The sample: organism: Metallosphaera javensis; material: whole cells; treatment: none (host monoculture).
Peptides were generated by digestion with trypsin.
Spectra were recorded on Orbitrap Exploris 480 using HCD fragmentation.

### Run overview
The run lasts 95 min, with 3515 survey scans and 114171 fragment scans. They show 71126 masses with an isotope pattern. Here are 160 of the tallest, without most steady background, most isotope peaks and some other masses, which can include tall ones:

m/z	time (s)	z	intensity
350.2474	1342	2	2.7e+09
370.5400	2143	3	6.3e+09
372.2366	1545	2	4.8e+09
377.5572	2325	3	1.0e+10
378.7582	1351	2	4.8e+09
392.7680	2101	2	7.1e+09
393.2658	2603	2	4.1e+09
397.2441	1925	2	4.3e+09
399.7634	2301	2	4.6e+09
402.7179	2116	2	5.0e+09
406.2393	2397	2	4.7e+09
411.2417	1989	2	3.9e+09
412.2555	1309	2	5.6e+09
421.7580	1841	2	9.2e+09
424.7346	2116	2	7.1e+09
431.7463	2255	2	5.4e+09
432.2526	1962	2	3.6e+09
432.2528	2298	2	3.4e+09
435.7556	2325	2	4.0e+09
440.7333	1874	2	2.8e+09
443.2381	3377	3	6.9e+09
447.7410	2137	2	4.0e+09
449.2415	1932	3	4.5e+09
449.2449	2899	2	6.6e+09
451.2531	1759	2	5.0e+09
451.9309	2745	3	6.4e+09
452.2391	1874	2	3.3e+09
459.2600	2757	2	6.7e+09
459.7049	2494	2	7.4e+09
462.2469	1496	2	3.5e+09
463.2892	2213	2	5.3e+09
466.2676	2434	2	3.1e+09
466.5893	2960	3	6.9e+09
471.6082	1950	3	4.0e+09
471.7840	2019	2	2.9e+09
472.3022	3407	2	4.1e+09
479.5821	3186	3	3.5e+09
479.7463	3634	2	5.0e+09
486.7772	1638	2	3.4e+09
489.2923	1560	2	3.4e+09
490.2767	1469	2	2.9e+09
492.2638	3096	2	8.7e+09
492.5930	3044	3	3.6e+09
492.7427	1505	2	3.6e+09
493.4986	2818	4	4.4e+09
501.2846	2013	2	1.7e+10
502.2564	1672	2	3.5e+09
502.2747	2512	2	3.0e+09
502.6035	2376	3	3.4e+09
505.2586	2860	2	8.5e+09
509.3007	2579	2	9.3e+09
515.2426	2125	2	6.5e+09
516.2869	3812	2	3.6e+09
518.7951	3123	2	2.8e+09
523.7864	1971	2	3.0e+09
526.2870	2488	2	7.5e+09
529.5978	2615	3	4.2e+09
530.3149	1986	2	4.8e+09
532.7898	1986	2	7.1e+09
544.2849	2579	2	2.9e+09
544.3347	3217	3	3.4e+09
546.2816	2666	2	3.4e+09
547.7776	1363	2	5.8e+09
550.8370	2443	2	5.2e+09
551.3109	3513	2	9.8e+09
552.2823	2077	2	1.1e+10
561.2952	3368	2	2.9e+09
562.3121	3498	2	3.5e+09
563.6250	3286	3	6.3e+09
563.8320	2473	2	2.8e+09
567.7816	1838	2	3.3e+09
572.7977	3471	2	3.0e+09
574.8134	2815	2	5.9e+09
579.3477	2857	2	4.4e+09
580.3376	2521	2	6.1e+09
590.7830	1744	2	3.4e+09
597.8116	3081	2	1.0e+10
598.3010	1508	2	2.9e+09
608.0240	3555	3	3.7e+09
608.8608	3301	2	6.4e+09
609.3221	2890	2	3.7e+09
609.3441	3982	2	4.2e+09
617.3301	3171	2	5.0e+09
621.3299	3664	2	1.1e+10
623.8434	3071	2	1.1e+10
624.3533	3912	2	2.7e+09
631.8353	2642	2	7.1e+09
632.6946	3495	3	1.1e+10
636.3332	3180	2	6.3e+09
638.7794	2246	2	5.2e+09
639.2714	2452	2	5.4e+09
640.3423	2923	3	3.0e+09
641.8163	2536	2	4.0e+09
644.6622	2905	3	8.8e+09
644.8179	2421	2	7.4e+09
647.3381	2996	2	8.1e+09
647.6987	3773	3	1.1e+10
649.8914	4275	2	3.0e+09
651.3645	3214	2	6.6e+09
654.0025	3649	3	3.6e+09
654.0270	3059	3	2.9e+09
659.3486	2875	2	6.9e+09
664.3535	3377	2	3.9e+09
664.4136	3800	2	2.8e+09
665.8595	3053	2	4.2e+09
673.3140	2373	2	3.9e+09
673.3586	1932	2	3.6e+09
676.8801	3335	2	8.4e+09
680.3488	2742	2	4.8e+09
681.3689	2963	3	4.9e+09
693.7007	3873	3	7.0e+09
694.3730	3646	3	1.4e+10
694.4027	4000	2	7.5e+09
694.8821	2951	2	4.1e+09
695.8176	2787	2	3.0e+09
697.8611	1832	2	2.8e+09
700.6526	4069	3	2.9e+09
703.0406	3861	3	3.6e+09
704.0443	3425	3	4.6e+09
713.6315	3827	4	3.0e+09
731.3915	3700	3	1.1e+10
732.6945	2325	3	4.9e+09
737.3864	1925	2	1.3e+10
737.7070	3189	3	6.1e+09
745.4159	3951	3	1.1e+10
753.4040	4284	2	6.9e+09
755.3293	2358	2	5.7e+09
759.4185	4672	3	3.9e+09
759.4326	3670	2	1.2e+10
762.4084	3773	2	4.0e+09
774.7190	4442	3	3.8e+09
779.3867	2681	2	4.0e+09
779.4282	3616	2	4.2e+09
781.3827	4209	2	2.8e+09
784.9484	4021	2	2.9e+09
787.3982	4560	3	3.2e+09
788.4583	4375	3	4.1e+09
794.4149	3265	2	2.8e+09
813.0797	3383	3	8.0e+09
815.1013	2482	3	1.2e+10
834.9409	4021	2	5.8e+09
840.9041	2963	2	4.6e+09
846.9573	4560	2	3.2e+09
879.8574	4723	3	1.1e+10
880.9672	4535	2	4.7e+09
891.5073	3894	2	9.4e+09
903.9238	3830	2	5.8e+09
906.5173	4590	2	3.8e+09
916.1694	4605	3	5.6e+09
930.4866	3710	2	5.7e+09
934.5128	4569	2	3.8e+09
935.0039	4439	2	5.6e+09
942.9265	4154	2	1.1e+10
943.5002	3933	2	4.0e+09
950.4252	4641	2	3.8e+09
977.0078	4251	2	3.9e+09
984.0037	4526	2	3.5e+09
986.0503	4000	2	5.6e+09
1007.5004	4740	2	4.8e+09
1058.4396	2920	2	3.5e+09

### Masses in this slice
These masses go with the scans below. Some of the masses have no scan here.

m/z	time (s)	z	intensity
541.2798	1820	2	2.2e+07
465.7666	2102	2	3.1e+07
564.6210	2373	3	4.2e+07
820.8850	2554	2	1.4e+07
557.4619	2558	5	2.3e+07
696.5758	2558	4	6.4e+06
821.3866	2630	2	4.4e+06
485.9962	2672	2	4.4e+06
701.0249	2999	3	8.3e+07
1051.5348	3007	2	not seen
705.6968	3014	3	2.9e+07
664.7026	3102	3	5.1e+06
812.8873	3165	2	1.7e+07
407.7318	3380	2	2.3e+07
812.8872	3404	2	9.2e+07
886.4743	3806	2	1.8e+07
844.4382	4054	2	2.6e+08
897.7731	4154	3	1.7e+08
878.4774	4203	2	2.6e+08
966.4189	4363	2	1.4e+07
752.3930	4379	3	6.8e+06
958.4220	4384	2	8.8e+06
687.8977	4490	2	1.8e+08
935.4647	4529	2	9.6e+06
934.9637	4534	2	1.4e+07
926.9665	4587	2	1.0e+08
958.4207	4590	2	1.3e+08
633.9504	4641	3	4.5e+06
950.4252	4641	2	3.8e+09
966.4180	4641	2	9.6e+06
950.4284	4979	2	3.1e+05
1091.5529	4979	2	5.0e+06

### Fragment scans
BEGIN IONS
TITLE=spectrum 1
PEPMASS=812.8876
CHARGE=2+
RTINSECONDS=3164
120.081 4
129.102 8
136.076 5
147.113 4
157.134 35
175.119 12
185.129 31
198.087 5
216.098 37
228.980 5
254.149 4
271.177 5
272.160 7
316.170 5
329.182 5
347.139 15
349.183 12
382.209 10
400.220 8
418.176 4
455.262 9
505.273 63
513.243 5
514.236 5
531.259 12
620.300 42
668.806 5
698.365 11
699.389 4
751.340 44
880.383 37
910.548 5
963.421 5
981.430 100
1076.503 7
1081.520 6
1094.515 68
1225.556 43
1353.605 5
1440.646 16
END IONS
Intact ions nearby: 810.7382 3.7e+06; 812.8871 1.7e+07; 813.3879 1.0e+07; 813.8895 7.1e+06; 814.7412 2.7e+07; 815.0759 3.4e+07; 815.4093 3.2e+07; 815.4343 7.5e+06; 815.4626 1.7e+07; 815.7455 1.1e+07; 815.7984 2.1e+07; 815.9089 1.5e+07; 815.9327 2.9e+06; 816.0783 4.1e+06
Best match: ALSQMLTEMDGVSSR (prob. 0.99)
Ions assigned:
157.134: a2
175.119: y1
185.129: b2
198.087: internal SQ-H2O
216.098: internal SQ
254.149: b3-H2O
272.160: b3
329.182: internal LSQ
347.139: internal SQM
349.183: y3
382.209: b4-H2O
400.220: b4
505.273: y5
514.236: b5-NH3
531.259: b5
620.300: y6
751.340: y7
880.383: y8
963.421: y9-H2O
981.430: y9
1076.503: y10-H2O
1094.515: y10
1225.556: y11
1353.605: y12
1440.646: y13

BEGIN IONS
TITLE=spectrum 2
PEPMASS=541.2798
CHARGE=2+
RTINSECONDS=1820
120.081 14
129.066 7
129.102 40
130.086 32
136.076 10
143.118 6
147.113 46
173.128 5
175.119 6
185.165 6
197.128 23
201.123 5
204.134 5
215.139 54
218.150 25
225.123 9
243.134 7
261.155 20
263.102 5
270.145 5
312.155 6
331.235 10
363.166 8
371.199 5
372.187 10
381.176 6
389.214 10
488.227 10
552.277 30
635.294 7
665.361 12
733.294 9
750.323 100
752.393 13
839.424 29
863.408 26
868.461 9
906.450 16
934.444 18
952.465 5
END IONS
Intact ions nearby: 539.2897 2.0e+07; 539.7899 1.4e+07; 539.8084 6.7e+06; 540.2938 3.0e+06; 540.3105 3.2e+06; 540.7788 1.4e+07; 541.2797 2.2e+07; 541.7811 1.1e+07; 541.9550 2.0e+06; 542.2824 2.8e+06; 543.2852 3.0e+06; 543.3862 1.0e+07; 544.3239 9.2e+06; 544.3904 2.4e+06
Best match: REMAFDLAK selected as M+1 (prob. 0.99)
Ions assigned:
120.081: immonium F
129.102: y1-H2O
130.086: y1-NH3
147.113: y1
201.123: y2-NH3
218.150: y2
263.102: internal FD
331.235: y3
488.227: b4
635.294: b5
733.294: b6-NH3
750.323: b6
863.408: b7
906.450: a8
934.444: b8

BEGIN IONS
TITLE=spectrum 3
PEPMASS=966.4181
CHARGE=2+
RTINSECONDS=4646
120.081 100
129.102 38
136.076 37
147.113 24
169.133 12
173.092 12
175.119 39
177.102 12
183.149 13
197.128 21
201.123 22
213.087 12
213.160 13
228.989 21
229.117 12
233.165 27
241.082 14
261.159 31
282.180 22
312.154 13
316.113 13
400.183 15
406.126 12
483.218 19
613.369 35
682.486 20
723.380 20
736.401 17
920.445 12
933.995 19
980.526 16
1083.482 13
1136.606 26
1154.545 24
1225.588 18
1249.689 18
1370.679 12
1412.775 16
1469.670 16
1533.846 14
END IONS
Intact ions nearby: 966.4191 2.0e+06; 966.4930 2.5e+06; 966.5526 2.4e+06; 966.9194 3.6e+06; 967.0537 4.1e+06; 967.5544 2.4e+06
Best match: EEGFDEAAEW(diox)FETLAR (prob. 0.40)
Ions assigned:
120.081: immonium F
175.119: y1
241.082: b2-H2O
316.113: b3
736.401: y6
1154.545: y9
1225.588: y10
1469.670: y12

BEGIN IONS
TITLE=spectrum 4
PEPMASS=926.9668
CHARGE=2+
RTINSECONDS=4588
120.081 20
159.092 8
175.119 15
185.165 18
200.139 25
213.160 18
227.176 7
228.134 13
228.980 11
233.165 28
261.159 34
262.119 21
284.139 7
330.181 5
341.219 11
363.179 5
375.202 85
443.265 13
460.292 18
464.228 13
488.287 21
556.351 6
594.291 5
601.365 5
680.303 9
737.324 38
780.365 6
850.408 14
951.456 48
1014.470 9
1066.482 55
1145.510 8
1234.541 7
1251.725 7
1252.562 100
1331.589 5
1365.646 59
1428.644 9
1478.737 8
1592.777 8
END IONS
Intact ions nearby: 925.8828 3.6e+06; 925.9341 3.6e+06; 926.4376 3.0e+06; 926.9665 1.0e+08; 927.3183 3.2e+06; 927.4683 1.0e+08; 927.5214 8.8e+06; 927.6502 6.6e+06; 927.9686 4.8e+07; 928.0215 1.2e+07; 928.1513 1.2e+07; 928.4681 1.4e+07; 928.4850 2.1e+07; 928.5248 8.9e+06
Best match: LFNILWDTIGSETGMR (prob. 0.99)
Ions assigned:
120.081: immonium F
159.092: immonium W
175.119: y1
200.139: internal NI-CO
227.176: internal IL
228.134: internal NI
233.165: a2
261.159: b2
262.119: internal FN
341.219: internal NIL
363.179: y3
375.202: b3
460.292: a4
464.228: y4
488.287: b4
601.365: b5
680.303: y6
737.324: y7
850.408: y8
951.456: y9
1066.482: y10
1234.541: y11-H2O
1252.562: y11
1365.646: y12
1478.737: y13
1592.777: y14

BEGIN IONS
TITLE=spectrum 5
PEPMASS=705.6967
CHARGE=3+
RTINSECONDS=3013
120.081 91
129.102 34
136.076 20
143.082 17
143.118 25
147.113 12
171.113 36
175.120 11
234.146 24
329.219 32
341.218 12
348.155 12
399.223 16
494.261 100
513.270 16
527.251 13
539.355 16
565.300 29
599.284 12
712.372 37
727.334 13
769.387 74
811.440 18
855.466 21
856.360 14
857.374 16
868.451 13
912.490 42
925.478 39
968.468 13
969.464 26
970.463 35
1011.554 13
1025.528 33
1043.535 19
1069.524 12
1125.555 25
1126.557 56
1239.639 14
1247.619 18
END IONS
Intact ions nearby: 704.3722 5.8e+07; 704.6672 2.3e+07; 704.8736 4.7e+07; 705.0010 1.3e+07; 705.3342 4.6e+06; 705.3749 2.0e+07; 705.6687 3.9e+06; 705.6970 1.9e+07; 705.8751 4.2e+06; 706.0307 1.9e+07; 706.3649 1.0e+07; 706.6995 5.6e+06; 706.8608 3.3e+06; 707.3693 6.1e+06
Best match: K(me)SVPLSNDTSFGVGFAPYSK (prob. 0.85)
Ions assigned:
120.081: immonium F
129.102: y1-H2O
136.076: immonium Y
147.113: y1
234.146: y2
329.219: b3
348.155: internal PYS
494.261: y4
513.270: b10-H2O(2+)
539.355: b5
565.300: y5
712.372: y6
769.387: y7
855.466: b8
868.451: y8
925.478: y9
1025.528: b10-H2O
1043.535: b10
1247.619: b12

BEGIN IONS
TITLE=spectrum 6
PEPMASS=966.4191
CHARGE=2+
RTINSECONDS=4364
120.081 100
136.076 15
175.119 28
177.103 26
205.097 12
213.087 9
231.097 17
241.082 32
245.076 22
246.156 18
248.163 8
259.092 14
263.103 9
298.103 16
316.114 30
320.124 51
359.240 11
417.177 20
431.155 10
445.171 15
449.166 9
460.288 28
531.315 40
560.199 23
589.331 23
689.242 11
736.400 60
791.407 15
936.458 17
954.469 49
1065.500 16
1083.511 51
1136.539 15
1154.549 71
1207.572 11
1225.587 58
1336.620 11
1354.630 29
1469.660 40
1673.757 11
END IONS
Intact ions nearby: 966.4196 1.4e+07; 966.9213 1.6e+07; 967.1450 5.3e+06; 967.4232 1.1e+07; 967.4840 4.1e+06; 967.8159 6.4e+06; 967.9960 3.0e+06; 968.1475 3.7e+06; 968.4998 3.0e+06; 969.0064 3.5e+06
Best match: EEGFDEAAEW(diox)FETLAR (prob. 0.90)
Ions assigned:
120.081: immonium F
175.119: y1
177.103: internal GF-CO
205.097: internal GF
231.097: a2
241.082: b2-H2O
245.076: internal DE
246.156: y2
259.092: b2
263.103: internal FD
298.103: b3-H2O
316.114: b3
320.124: internal GFD
359.240: y3
445.171: b4-H2O
449.166: internal EGFD
460.288: y4
560.199: b5-H2O
589.331: y5
689.242: b6-H2O
736.400: y6
936.458: y7-H2O
954.469: y7
1065.500: y8-H2O
1083.511: y8
1136.539: y9-H2O
1154.549: y9
1207.572: y10-H2O
1225.587: y10
1336.620: y11-H2O
1354.630: y11
1469.660: y12
1673.757: y14

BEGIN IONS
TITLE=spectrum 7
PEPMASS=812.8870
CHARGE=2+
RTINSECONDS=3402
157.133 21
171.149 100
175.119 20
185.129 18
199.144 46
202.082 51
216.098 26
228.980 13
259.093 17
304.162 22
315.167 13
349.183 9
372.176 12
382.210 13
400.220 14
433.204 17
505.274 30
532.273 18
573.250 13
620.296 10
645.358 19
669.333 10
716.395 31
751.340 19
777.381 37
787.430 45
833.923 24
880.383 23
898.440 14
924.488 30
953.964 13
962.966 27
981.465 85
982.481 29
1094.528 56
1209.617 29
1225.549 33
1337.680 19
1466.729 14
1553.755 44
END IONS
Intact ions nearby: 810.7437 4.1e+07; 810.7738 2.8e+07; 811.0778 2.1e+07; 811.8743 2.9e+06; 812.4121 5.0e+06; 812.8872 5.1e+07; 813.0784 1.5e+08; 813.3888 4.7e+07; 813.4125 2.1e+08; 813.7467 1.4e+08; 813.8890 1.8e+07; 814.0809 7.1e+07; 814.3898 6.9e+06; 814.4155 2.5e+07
Same precursor as scan 1, but 4 min later. Recurring here: scan 1's b4, y1, y3, y5, y6, y7, y8 and y11.
Best match: ALSQMLTEMDGVSSR (prob. 0.99)
Ions assigned:
157.133: a2
175.119: y1
185.129: b2
349.183: y3
382.210: b4-H2O
400.220: b4
505.274: y5
620.296: y6
751.340: y7
880.383: y8
1225.549: y11
Likely co-fragmented peptide: VVSNIEEISEQDLGHAALVEER (3+, m/z 813.08): b2 199.144, y2 304.162, y3 433.204, y4 532.273, y5 645.358, y6 716.395, y7 787.430, y8 924.488, y11 1209.617, y12 1337.680, y13 1466.729, y14 1553.755

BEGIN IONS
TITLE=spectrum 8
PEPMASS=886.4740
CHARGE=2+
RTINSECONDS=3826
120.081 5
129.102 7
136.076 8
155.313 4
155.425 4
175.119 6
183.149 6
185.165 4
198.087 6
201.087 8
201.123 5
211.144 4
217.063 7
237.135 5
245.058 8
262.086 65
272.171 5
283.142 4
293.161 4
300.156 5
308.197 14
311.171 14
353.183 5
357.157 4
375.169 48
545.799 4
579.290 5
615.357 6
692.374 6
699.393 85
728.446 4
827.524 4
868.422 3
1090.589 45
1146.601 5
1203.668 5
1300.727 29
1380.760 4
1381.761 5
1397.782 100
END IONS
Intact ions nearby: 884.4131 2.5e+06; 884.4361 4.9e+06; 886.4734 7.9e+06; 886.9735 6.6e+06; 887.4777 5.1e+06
Best match: M(ox)NLPPLPTTVIGSYPR (prob. 0.99)
Ions assigned:
136.076: immonium Y
175.119: y1
183.149: internal LP-CO
198.087: b2-CH4SO
201.123: internal TV
211.144: internal LP
245.058: b2-NH3
262.086: b2
272.171: y2
300.156: internal PTT
308.197: internal LPP
311.171: b3-CH4SO
357.157: b3-H2O
375.169: b3
545.799: y10(2+)
579.290: y5
692.374: y6
699.393: y13(2+)
1090.589: y10
1203.668: y11
1300.727: y12
1380.760: y13-NH3
1381.761: y13-NH3+i
1397.782: y13

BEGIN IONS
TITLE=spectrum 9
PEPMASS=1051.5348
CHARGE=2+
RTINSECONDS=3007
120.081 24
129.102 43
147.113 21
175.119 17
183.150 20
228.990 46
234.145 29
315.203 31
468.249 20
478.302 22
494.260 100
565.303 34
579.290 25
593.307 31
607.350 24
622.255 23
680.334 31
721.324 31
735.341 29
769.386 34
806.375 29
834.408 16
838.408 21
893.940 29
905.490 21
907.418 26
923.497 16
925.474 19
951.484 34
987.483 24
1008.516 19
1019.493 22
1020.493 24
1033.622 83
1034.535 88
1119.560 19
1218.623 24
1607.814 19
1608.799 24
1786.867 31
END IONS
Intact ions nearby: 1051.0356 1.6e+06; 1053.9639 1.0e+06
Best match: KSVPLSNDTSFGVGFAPYSK selected as M+1 (prob. 0.90)
Ions assigned:
120.081: immonium F
129.102: y1-H2O
147.113: y1
234.145: y2
315.203: b3
494.260: y4
565.303: y5
769.386: y7
893.940: y17(2+)
925.474: y9
1607.814: b16
1786.867: y17

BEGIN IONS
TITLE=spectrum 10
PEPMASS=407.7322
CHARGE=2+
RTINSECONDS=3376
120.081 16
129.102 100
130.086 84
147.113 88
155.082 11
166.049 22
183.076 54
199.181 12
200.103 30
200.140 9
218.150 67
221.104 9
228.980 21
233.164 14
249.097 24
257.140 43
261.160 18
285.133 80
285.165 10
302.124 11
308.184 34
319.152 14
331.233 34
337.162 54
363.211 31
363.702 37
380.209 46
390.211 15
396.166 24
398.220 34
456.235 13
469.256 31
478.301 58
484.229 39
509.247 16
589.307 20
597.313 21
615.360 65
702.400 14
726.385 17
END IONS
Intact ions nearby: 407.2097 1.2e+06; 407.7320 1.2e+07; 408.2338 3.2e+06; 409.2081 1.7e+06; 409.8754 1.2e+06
Best match: AQHFLAK (prob. 0.99)
Ions assigned:
120.081: immonium F
129.102: y1-H2O
130.086: y1-NH3
147.113: y1
183.076: b2-NH3
200.103: b2
200.140: y2-H2O
218.150: y2
233.164: internal FL-CO
257.140: internal HF-CO
261.160: internal FL
285.133: internal HF
308.184: y5(2+)
319.152: b3-H2O
331.233: y3
337.162: b3
363.702: y6-NH3(2+)
398.220: internal HFL
456.235: a4
469.256: internal HFLA
478.301: y4
484.229: b4
597.313: b5
615.360: y5
726.385: y6-NH3

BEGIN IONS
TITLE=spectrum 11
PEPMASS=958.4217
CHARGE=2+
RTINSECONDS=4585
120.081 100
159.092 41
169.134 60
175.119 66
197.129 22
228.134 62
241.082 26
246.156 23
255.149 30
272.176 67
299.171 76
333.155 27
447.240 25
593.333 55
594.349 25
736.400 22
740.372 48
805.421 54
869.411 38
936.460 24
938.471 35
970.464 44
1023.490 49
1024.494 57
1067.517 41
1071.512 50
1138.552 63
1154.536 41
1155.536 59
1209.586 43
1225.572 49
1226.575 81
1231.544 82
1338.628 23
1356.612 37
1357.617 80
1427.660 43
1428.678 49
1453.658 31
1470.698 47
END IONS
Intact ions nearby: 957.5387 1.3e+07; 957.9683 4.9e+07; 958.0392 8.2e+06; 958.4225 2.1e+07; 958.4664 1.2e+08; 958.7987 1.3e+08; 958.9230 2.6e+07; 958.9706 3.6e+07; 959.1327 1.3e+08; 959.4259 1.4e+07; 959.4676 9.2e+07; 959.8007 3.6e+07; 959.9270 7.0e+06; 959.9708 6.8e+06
Compared with scan 6, the neutral mass is about 15.99 Da lighter. Shared peaks include scan 6's y1, y2 and y6. Moved by the same mass: scan 6's y7 to 938.471, y8 to 1067.517, y9 to 1138.552, y10 to 1209.586, y11 to 1338.628.
Best match: EEGFDEAAEW(ox)FETLAR (prob. 0.90)
Ions assigned:
120.081: immonium F
159.092: immonium W
175.119: y1
241.082: b2-H2O
246.156: y2
736.400: y6
938.471: y7
1067.517: y8
1138.552: y9
1209.586: y10
1338.628: y11
1453.658: y12

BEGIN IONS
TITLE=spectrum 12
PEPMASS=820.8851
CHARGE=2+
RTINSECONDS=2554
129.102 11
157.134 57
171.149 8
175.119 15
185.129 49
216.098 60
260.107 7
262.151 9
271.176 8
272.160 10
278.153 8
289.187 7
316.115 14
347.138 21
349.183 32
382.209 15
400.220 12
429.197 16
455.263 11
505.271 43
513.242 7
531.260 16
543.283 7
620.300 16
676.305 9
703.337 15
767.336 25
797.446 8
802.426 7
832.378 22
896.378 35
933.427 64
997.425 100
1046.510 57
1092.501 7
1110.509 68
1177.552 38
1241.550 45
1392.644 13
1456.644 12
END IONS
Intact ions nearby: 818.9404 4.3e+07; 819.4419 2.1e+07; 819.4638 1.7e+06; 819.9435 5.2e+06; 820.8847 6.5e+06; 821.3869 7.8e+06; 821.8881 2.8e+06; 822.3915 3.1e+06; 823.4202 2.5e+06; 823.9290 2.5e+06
Against scan 1, the neutral mass is about 15.99 Da heavier. Shared peaks include scan 1's b2, b3, b4, b5, y1, y3, y5 and y6. Shifted by that mass: that scan's y7 to 767.336, y8 to 896.378, y9 to 997.425, y10 to 1110.509, y11 to 1241.550.
Best match: ALSQMLTEM(ox)DGVSSR (prob. 0.99)
Ions assigned:
157.134: a2
175.119: y1
185.129: b2
216.098: internal SQ
260.107: internal QM
262.151: y2
272.160: b3
347.138: internal SQM
349.183: y3
382.209: b4-H2O
400.220: b4
505.271: y5
531.260: b5
620.300: y6
676.305: y12-H2O(2+)
703.337: y7-CH4SO
767.336: y7
832.378: y8-CH4SO
896.378: y8
933.427: y9-CH4SO
997.425: y9
1046.510: y10-CH4SO
1092.501: y10-H2O
1110.509: y10
1177.552: y11-CH4SO
1241.550: y11
1392.644: y13-CH4SO
1456.644: y13

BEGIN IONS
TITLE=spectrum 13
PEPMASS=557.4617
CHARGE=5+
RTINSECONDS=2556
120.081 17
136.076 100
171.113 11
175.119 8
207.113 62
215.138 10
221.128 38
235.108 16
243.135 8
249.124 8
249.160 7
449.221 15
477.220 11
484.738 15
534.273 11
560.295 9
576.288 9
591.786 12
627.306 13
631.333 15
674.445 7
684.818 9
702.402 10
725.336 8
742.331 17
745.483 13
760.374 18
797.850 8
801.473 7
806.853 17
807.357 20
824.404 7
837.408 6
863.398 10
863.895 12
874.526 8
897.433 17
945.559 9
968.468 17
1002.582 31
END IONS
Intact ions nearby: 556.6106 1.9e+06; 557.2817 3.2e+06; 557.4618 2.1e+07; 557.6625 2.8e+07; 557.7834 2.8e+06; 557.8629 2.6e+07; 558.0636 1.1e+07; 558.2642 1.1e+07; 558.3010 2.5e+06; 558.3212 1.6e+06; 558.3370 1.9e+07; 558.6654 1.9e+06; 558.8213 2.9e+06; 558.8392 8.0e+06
Best match: AYTFPHNQVLEDDADVAHEAHTFR (prob. 0.99)
Ions assigned:
120.081: immonium F
136.076: immonium Y
171.113: internal VA
175.119: y1
207.113: a2
215.138: internal LE-CO
221.128: internal TF-CO
235.108: b2
243.135: internal LE
249.124: internal TF
449.221: y7(2+)
477.220: internal PHNQ
484.738: y8(2+)
534.273: y9(2+)
560.295: y4
576.288: internal PHNQV
591.786: y10(2+)
627.306: y11(2+)
631.333: y5
684.818: y12(2+)
742.331: y13(2+)
760.374: y6
797.850: y14-H2O(2+)
806.853: y14(2+)
807.357: y14(2+)+i
863.398: y15(2+)
863.895: y15(2+)+i
897.433: y7
968.468: y8

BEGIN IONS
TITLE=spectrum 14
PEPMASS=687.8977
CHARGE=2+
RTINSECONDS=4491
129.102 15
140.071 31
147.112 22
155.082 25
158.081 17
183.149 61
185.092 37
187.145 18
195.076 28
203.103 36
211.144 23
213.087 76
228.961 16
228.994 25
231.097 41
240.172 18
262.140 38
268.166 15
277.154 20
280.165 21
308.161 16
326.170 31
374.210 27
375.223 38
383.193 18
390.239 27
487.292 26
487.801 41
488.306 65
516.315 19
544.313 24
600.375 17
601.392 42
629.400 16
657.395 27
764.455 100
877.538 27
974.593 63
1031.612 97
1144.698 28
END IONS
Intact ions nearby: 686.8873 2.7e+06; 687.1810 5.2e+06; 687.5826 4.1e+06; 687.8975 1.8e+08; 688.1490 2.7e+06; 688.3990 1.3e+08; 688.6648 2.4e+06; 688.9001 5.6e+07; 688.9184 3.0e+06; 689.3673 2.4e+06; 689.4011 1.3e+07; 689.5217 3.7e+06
Best match: ETLGPIYLLLDK (prob. 0.99)
Ions assigned:
129.102: y1-H2O
147.112: y1
155.082: internal GP
183.149: internal PI-CO
203.103: a2
211.144: internal PI
213.087: b2-H2O
231.097: b2
262.140: y2
268.166: internal LGP
277.154: internal IY
326.170: b3-H2O
374.210: internal PIY
375.223: y3
383.193: b4-H2O
390.239: internal IYL
487.292: internal PIYL
487.801: y8(2+)
488.306: y4
516.315: y9(2+)
600.375: internal PIYLL
601.392: y5
764.455: y6
877.538: y7
974.593: y8
1031.612: y9
1144.698: y10

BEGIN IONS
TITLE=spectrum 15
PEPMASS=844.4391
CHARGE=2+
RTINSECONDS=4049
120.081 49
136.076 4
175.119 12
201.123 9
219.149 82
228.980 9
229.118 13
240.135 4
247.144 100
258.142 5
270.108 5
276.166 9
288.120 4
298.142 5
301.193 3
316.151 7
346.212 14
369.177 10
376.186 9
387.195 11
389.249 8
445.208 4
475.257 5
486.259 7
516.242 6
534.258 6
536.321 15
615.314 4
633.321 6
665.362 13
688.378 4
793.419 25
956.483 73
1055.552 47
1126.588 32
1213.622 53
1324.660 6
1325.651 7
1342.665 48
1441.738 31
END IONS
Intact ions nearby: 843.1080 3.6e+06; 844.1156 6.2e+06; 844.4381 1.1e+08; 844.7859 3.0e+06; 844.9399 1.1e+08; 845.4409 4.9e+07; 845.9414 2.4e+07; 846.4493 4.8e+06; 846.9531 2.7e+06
Best match: VFVESSIYQEFLAR (prob. 0.85)
Ions assigned:
120.081: immonium F
136.076: immonium Y
175.119: y1
201.123: internal SI
219.149: a2
229.118: internal VE
247.144: b2
298.142: internal VES-H2O
316.151: internal VES
346.212: b3
376.186: internal FVE
475.257: b4
534.258: internal IYQE
1126.588: y9
1213.622: y10
1324.660: y11-H2O
1342.665: y11
1441.738: y12

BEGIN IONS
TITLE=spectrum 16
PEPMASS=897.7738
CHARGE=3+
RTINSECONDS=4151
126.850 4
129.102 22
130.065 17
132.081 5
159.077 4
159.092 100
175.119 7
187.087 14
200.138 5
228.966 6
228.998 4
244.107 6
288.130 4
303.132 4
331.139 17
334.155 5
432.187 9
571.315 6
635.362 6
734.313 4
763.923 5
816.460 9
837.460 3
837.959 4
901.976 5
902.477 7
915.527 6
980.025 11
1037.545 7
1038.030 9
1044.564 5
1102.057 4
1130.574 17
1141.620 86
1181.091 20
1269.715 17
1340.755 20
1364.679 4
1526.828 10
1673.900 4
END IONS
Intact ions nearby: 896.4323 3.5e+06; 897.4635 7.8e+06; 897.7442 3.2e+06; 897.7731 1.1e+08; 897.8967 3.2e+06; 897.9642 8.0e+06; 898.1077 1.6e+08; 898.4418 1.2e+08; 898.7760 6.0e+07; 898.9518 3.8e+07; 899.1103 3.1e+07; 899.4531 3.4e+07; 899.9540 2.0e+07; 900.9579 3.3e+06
Best match: SGWTGEDGVEFWAKPEVAQSILER (prob. 0.75)
Ions assigned:
159.077: internal TG
159.092: immonium W
175.119: y1
200.138: internal AK
244.107: internal GW
331.139: b3
334.155: internal FW
432.187: b4
571.315: y10(2+)
635.362: y11(2+)
763.923: y13(2+)
816.460: y7
837.460: y14(2+)
837.959: y14(2+)+i
901.976: y15(2+)
902.477: y15(2+)+i
915.527: y8
980.025: y17(2+)
1037.545: y18(2+)
1044.564: y9
1102.057: y19(2+)
1130.574: y20(2+)
1141.620: y10
1181.091: y21(2+)
1269.715: y11
1340.755: y12
1526.828: y13
1673.900: y14

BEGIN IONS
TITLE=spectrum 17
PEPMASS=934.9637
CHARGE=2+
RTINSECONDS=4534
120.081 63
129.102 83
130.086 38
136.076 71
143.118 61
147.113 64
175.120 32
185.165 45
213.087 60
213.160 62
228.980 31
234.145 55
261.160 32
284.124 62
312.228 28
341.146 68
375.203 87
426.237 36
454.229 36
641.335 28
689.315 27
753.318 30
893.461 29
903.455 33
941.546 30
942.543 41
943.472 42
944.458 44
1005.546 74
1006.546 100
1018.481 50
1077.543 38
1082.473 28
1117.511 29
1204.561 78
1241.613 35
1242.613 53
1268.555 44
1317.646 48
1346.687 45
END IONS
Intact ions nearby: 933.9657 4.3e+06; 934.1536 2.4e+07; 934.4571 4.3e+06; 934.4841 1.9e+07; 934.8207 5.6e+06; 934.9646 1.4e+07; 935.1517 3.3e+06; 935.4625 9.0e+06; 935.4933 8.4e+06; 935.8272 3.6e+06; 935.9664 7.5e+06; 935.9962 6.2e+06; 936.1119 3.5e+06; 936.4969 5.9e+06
Relative to scan 4, the neutral mass is about 15.99 Da heavier. The peaks in common include that scan's b2, b3 and y1. Shifted by that mass: scan 4's y7 to 753.318, y10 to 1082.473, y11 to 1268.555.
Best match: LFNILWDTIGSETGM(ox)R (prob. 0.90)
Ions assigned:
120.081: immonium F
175.120: y1
261.160: b2
375.203: b3
753.318: y7
903.455: y9-CH4SO
1018.481: y10-CH4SO
1082.473: y10
1204.561: y11-CH4SO
1268.555: y11
1317.646: y12-CH4SO

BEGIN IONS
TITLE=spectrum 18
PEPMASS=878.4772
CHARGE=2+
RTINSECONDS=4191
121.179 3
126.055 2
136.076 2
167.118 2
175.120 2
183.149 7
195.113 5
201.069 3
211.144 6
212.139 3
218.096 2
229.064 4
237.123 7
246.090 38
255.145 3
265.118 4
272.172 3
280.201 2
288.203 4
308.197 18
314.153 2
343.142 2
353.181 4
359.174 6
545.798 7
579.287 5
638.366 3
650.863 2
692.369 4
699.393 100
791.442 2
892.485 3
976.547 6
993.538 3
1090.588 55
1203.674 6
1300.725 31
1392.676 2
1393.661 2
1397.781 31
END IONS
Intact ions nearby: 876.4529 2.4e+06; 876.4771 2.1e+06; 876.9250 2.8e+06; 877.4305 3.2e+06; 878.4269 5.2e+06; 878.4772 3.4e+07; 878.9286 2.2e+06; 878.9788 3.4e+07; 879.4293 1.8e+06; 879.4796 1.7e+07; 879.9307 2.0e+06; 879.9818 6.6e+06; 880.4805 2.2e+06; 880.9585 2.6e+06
Compared with scan 8, the neutral mass is about 15.99 Da lighter. Shared peaks include that scan's y5, y6, y10, y10(2+), y11, y12, y13 and y13(2+). Shifted by that mass: scan 8's b2 to 246.090, b3 to 359.174.
Best match: MNLPPLPTTVIGSYPR (prob. 0.99)
Ions assigned:
136.076: immonium Y
167.118: internal PP-CO
175.120: y1
183.149: internal LP-CO
195.113: internal PP
211.144: internal LP
218.096: a2
229.064: b2-NH3
246.090: b2
255.145: y2-NH3
272.172: y2
308.197: internal LPP
359.174: b3
545.798: y10(2+)
579.287: y5
650.863: y12(2+)
692.369: y6
699.393: y13(2+)
791.442: y7
892.485: y8
993.538: y9
1090.588: y10
1203.674: y11
1300.725: y12
1397.781: y13

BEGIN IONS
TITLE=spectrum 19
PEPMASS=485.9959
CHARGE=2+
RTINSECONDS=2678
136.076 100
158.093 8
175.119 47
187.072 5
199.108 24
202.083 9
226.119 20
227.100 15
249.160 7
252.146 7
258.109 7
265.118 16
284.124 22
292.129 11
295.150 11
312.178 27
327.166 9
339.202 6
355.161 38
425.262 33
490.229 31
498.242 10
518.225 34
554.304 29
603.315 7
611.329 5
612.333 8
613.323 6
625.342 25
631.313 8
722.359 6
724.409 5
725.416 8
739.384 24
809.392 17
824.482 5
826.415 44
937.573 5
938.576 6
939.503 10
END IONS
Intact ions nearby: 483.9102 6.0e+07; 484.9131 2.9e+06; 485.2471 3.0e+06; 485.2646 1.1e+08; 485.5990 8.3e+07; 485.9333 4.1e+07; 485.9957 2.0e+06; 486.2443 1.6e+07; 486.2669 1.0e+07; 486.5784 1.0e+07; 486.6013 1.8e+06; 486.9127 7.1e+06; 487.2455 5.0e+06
Best match: unassigned
Some peaks fit a peptide that may have been co-isolated: YEPQLVILGEHR (3+, m/z 485.26): y1 175.119, y2 312.178, y4 498.242, b4 518.225, y5 611.329, b5 631.313, y6 724.409

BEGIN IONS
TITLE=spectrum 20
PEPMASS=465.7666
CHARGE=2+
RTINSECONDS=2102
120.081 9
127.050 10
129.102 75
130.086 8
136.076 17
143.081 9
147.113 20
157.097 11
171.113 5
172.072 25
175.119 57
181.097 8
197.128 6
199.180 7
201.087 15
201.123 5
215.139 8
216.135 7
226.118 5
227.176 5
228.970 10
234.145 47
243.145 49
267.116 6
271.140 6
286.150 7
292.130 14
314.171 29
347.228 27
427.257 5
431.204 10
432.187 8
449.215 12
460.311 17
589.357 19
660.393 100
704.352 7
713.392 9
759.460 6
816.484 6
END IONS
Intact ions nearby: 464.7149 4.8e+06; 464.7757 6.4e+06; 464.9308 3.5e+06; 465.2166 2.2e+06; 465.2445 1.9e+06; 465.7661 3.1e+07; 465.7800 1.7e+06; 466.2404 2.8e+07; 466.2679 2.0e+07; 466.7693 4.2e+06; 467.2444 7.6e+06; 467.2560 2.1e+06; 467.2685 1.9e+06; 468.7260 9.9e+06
Best match: GGGVAEILSK (prob. 0.99)
Ions assigned:
129.102: y1-H2O
130.086: y1-NH3
147.113: y1
157.097: internal GV
171.113: internal VA
172.072: b3
199.180: internal IL-CO
201.087: internal AE
201.123: internal LS
216.135: y2-H2O
227.176: internal IL
234.145: y2
243.145: a4
271.140: b4
314.171: internal AEI
347.228: y3
427.257: internal AEIL
460.311: y4
589.357: y5
660.393: y6
759.460: y7
816.484: y8

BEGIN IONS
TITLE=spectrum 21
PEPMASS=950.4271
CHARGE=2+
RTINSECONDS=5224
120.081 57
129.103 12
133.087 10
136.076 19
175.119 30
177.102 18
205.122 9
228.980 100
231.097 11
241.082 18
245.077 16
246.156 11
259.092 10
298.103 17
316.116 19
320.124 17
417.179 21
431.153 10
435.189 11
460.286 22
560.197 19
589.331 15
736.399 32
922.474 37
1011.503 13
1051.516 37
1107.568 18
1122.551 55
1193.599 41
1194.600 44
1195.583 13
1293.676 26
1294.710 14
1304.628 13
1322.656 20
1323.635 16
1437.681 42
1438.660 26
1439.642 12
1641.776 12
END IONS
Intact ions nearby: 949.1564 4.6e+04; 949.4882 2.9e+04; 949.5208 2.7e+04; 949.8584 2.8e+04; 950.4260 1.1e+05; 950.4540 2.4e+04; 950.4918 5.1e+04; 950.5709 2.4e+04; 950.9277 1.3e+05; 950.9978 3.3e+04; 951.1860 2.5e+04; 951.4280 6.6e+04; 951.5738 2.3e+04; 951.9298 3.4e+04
Against scan 11, the neutral mass is about 15.99 Da lighter. The peaks in common include that scan's y1, y2 and y6. Shifted by that mass: that scan's y7 to 922.474, y8 to 1051.516, y9 to 1122.551, y10 to 1193.599, y11 to 1322.656.
Best match: EEGFDEAAEWFETLAR (prob. 0.99)
Ions assigned:
120.081: immonium F
175.119: y1
231.097: a2
241.082: b2-H2O
245.077: internal DE
246.156: y2
259.092: b2
298.103: b3-H2O
316.116: b3
320.124: internal GFD
460.286: y4
560.197: b5-H2O
589.331: y5
736.399: y6
922.474: y7
1051.516: y8
1122.551: y9
1193.599: y10
1194.600: y10+i
1304.628: y11-H2O
1322.656: y11
1437.681: y12
1641.776: y14

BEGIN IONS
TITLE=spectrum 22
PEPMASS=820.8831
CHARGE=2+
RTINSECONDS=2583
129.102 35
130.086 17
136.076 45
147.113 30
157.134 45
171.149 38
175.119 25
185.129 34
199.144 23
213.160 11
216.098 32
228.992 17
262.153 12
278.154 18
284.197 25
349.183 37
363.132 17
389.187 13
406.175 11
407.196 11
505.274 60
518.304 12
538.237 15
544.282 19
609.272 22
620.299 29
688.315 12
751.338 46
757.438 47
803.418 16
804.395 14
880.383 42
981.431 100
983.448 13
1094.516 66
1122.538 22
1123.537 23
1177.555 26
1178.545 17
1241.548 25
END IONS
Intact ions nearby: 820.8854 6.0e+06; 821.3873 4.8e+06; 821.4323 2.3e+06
The same precursor as scan 12 and at about the same time. A modification may sit on another residue here, which would move the fragments between the two sites. Recurring here: that scan's b2, y1, y2, y3, y5, y6 and y11.
Best match: ALSQM(ox)LTEMDGVSSR (prob. 0.99)
Ions assigned:
157.134: a2
175.119: y1
185.129: b2
216.098: internal SQ
262.153: y2
349.183: y3
363.132: internal SQM(ox)
389.187: internal QM(ox)L
505.274: y5
620.299: y6
751.338: y7
880.383: y8
981.431: y9
1094.516: y10
1177.555: y11-CH4SO
1241.548: y11

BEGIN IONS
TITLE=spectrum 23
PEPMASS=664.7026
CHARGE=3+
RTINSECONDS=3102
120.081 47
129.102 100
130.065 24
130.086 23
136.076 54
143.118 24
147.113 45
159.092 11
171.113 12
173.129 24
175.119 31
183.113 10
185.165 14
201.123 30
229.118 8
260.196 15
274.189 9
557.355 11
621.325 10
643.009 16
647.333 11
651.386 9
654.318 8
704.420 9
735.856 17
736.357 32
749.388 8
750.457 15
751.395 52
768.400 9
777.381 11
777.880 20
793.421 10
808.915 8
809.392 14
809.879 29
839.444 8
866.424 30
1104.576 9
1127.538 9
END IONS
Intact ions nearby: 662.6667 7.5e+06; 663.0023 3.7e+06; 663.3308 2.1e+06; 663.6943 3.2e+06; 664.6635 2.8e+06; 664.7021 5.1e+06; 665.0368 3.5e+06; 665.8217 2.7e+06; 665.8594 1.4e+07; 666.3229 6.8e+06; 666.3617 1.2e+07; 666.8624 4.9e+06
Best match: KLNVNPEYNGIVIYTVR (prob. 0.70)
Ions assigned:
136.076: immonium Y
175.119: y1
274.189: y2
651.386: y5
750.457: y6

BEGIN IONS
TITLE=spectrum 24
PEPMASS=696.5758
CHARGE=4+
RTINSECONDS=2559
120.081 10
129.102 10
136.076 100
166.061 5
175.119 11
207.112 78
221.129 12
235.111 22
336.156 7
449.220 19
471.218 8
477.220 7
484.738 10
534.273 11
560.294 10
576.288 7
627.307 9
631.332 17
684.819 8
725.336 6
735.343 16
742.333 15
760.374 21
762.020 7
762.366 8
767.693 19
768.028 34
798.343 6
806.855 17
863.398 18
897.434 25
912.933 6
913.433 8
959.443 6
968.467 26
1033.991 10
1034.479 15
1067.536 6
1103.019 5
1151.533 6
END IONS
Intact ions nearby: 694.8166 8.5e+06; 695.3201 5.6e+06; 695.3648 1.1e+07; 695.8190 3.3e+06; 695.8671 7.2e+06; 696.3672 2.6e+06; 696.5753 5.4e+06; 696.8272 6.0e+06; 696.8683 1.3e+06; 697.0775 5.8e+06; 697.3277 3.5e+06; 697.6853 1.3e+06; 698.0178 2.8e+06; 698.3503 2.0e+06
The same neutral mass as scan 13, in a different charge state and at about the same time. Recurring here: that scan's y8, y8(2+), y9(2+), y11(2+), y12(2+), y13(2+), y14(2+) and y15(2+).
Best match: AYTFPHNQVLEDDADVAHEAHTFR (prob. 0.99)
Ions assigned:
120.081: immonium F
136.076: immonium Y
175.119: y1
207.112: a2
235.111: b2
336.156: b3
449.220: y7(2+)
471.218: b8-H2O(2+)
477.220: internal PHNQ
484.738: y8(2+)
534.273: y9(2+)
560.294: y4
576.288: internal PHNQV
627.307: y11(2+)
631.332: y5
684.819: y12(2+)
735.343: y19(3+)
742.333: y13(2+)
760.374: y6
767.693: y20(3+)
768.028: y20(3+)+i
798.343: y14-NH3(2+)
806.855: y14(2+)
863.398: y15(2+)
897.434: y7
912.933: y16(2+)
913.433: y16(2+)+i
959.443: b8
968.467: y8
1067.536: y9

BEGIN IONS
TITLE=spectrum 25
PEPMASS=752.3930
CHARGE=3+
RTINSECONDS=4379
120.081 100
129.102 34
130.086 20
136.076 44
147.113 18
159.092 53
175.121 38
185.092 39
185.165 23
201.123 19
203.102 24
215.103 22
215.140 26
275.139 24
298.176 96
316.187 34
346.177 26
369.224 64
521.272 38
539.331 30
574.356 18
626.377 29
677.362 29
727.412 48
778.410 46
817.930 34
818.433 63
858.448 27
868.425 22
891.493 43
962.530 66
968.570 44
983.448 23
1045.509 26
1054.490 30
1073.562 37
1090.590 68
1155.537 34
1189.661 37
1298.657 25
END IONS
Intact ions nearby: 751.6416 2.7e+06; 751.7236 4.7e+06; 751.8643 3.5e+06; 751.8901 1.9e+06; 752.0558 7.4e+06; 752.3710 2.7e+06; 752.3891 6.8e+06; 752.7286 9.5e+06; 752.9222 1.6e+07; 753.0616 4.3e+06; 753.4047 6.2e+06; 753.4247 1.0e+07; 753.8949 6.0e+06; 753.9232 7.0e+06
Best match: ASWFAVHILASDVMTSGIPPR (prob. 0.90)
Ions assigned:
120.081: immonium F
159.092: immonium W
175.121: y1
369.224: y3
539.331: y5
727.412: y7
858.448: y8
1298.657: b12
Likely co-fragmented peptide: TTLVQALTGVWTSK (2+, m/z 752.92): y1 147.113, b2 203.102, b3 316.187, y4 521.272, y6 677.362, y7 778.410, y8 891.493, y9 962.530, y10 1090.590, y11 1189.661

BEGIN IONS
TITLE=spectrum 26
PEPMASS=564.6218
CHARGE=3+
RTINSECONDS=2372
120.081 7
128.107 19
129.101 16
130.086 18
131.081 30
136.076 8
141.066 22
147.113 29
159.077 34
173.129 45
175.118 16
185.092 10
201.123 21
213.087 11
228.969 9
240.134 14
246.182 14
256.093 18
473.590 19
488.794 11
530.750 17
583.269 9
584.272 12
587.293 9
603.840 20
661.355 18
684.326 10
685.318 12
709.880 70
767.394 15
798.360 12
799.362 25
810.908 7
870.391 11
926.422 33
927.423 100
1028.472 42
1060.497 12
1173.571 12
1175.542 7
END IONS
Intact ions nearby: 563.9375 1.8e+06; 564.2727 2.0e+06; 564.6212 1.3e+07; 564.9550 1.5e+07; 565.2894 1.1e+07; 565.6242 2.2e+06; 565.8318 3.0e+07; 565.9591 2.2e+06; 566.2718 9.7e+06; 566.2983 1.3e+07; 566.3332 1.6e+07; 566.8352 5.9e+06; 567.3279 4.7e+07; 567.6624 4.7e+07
Best match: ASDPETEAKFQELVK (prob. 0.90)
Ions assigned:
120.081: immonium F
129.101: y1-H2O
130.086: y1-NH3
131.081: a2
141.066: b2-H2O
147.113: y1
159.077: b2
246.182: y2
256.093: b3-H2O
473.590: y12(3+)
661.355: y11(2+)
709.880: y12(2+)
767.394: y13(2+)
810.908: y14(2+)

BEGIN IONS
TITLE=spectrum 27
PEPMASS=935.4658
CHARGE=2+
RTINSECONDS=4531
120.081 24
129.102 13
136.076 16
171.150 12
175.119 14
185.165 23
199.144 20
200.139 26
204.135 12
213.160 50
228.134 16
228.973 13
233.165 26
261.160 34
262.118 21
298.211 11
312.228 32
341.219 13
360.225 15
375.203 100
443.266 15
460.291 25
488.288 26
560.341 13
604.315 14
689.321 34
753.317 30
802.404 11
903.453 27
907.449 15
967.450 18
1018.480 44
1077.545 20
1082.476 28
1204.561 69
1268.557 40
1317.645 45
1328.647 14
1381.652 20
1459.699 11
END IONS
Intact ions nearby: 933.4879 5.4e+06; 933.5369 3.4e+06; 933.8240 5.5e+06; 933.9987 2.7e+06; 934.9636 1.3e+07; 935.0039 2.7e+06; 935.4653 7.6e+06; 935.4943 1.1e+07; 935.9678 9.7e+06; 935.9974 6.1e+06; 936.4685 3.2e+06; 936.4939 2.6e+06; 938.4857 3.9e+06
Best match: LFNILWDTIGSETGM(ox)R selected as M+1 (prob. 0.99)
Ions assigned:
120.081: immonium F
175.119: y1
233.165: a2
261.160: b2
341.219: internal NIL
375.203: b3
460.291: a4
488.288: b4
689.321: y7-CH4SO
753.317: y7
802.404: y8-CH4SO
903.453: y9-CH4SO
967.450: y9
1018.480: y10-CH4SO
1082.476: y10
1204.561: y11-CH4SO
1268.557: y11
1317.645: y12-CH4SO
1381.652: y12

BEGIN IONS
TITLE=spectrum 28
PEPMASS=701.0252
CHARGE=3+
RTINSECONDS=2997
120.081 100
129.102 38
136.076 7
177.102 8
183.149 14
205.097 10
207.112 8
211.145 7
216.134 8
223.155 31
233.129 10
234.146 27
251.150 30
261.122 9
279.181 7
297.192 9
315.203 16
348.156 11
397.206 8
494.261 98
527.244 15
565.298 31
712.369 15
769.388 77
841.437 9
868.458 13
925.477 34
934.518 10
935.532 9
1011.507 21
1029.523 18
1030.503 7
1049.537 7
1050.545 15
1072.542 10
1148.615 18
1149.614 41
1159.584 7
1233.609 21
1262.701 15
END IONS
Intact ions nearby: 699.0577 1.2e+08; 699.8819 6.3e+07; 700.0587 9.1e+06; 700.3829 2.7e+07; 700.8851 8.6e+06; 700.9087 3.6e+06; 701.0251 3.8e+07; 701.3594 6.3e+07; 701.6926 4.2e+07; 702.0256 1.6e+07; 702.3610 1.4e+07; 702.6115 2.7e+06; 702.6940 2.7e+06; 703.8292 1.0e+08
Compared with scan 5, this peptide measures about 14.01 Da lighter. Shared peaks include that scan's y2, y4, y5, y6, y7, y8 and y9. Shifted by that mass: scan 5's b3 to 315.203, b8 to 841.437, b10 to 1029.523, b12 to 1233.609.
Best match: KSVPLSNDTSFGVGFAPYSK (prob. 0.99)
Ions assigned:
120.081: immonium F
129.102: y1-H2O
136.076: immonium Y
177.102: internal FG-CO
183.149: internal PL-CO
205.097: internal FG
211.145: internal PL
216.134: b2
233.129: internal PY-CO
234.146: y2
261.122: internal PY
297.192: b3-H2O
315.203: b3
348.156: internal PYS
397.206: y3
494.261: y4
527.244: internal PLSND
565.298: y5
712.369: y6
769.388: y7
841.437: b8
868.458: y8
925.477: y9
1011.507: b10-H2O
1029.523: b10
1072.542: y10
1159.584: y11
1233.609: b12

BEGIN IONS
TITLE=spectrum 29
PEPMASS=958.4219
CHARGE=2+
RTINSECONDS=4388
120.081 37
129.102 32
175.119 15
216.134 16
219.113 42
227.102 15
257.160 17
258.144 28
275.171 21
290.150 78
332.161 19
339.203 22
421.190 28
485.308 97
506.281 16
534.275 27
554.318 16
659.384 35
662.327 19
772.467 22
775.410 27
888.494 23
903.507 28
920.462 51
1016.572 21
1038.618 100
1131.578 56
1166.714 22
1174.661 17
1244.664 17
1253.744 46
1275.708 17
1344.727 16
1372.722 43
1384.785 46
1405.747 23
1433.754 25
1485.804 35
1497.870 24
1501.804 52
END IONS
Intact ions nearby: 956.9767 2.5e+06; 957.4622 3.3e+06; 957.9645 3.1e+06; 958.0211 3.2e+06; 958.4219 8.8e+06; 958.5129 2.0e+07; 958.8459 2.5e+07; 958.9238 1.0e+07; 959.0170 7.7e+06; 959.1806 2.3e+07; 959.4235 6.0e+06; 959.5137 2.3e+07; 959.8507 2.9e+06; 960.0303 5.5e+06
Best match: no reliable match

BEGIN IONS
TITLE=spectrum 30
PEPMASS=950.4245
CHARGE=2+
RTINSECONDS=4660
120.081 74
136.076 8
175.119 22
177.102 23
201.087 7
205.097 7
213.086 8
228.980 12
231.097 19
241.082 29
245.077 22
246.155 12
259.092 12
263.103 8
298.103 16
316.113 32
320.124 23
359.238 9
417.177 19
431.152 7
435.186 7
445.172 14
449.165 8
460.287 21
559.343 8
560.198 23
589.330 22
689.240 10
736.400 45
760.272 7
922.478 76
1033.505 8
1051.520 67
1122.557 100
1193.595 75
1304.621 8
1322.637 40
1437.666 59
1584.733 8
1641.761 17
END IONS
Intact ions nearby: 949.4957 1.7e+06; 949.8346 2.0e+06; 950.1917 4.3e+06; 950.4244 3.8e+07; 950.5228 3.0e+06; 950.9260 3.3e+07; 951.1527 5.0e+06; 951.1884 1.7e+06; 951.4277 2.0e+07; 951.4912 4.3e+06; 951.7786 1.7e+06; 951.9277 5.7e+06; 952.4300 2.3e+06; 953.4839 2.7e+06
Same precursor as scan 21, but 9 min earlier. Recurring here: that scan's y6, y7, y8, y9, y10, y11, y12 and y14.
Best match: EEGFDEAAEWFETLAR (prob. 0.99)
Ions assigned:
120.081: immonium F
175.119: y1
177.102: internal GF-CO
201.087: internal EA
205.097: internal GF
231.097: a2
241.082: b2-H2O
245.077: internal DE
246.155: y2
259.092: b2
263.103: internal FD
298.103: b3-H2O
316.113: b3
320.124: internal GFD
359.238: y3
445.172: b4-H2O
449.165: internal EGFD
460.287: y4
560.198: b5-H2O
589.330: y5
689.240: b6-H2O
736.400: y6
760.272: b7-H2O
922.478: y7
1033.505: y8-H2O
1051.520: y8
1122.557: y9
1193.595: y10
1304.621: y11-H2O
1322.637: y11
1437.666: y12
1584.733: y13
1641.761: y14

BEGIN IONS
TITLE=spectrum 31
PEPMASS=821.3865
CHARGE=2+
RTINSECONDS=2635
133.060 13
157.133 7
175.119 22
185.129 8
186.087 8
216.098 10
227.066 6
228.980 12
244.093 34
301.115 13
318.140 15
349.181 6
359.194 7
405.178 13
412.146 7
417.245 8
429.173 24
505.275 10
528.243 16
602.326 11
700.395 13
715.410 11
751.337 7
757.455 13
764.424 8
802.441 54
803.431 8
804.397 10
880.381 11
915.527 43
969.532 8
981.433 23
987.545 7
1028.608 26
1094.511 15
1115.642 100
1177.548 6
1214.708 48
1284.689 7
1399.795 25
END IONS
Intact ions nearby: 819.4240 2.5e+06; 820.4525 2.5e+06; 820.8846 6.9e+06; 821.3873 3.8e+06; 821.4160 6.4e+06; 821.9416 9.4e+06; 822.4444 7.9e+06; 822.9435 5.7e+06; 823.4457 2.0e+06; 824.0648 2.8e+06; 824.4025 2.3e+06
Best match: ALSQM(ox)LTEMDGVSSR selected as M+1 (prob. 0.99)
Ions assigned:
157.133: a2
175.119: y1
185.129: b2
349.181: y3
505.275: y5
751.337: y7
880.381: y8
981.433: y9
1094.511: y10
1177.548: y11-CH4SO

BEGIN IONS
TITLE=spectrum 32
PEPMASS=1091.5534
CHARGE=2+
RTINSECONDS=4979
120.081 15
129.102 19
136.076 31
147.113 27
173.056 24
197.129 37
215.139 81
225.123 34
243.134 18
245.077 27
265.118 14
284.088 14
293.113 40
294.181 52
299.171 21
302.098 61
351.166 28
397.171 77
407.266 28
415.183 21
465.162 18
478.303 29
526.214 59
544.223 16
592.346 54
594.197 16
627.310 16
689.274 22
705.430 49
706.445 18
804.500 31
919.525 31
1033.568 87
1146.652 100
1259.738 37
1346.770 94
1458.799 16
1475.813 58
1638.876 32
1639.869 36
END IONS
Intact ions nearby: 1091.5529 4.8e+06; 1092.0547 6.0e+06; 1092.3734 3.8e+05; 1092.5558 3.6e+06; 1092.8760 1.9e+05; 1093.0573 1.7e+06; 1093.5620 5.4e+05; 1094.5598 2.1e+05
Best match: unidentified

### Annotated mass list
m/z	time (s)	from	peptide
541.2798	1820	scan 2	REMAFDLAK selected as M+1
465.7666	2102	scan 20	GGGVAEILSK
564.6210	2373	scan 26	ASDPETEAKFQELVK
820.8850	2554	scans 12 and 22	ALSQMLTEM(ox)DGVSSR
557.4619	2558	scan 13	AYTFPHNQVLEDDADVAHEAHTFR
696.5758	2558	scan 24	AYTFPHNQVLEDDADVAHEAHTFR
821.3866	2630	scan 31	ALSQM(ox)LTEMDGVSSR selected as M+1
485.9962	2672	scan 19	unknown
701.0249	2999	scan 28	KSVPLSNDTSFGVGFAPYSK
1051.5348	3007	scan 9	KSVPLSNDTSFGVGFAPYSK selected as M+1
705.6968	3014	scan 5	K(me)SVPLSNDTSFGVGFAPYSK
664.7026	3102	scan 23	KLNVNPEYNGIVIYTVR (uncertain)
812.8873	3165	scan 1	ALSQMLTEMDGVSSR
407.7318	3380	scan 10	AQHFLAK
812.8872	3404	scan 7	ALSQMLTEMDGVSSR
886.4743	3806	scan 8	M(ox)NLPPLPTTVIGSYPR
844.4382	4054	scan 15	VFVESSIYQEFLAR
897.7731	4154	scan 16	SGWTGEDGVEFWAKPEVAQSILER (uncertain)
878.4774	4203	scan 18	MNLPPLPTTVIGSYPR
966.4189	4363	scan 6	EEGFDEAAEW(diox)FETLAR
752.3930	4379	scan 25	ASWFAVHILASDVMTSGIPPR
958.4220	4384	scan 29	unknown
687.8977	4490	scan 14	ETLGPIYLLLDK
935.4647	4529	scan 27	LFNILWDTIGSETGM(ox)R selected as M+1
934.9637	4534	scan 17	LFNILWDTIGSETGM(ox)R
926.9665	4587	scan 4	LFNILWDTIGSETGMR
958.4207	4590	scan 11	EEGFDEAAEW(ox)FETLAR
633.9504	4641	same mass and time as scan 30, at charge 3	EEGFDEAAEWFETLAR
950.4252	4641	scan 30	EEGFDEAAEWFETLAR
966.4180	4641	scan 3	EEGFDEAAEW(diox)FETLAR (only a guess)
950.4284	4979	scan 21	EEGFDEAAEWFETLAR
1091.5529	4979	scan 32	unknown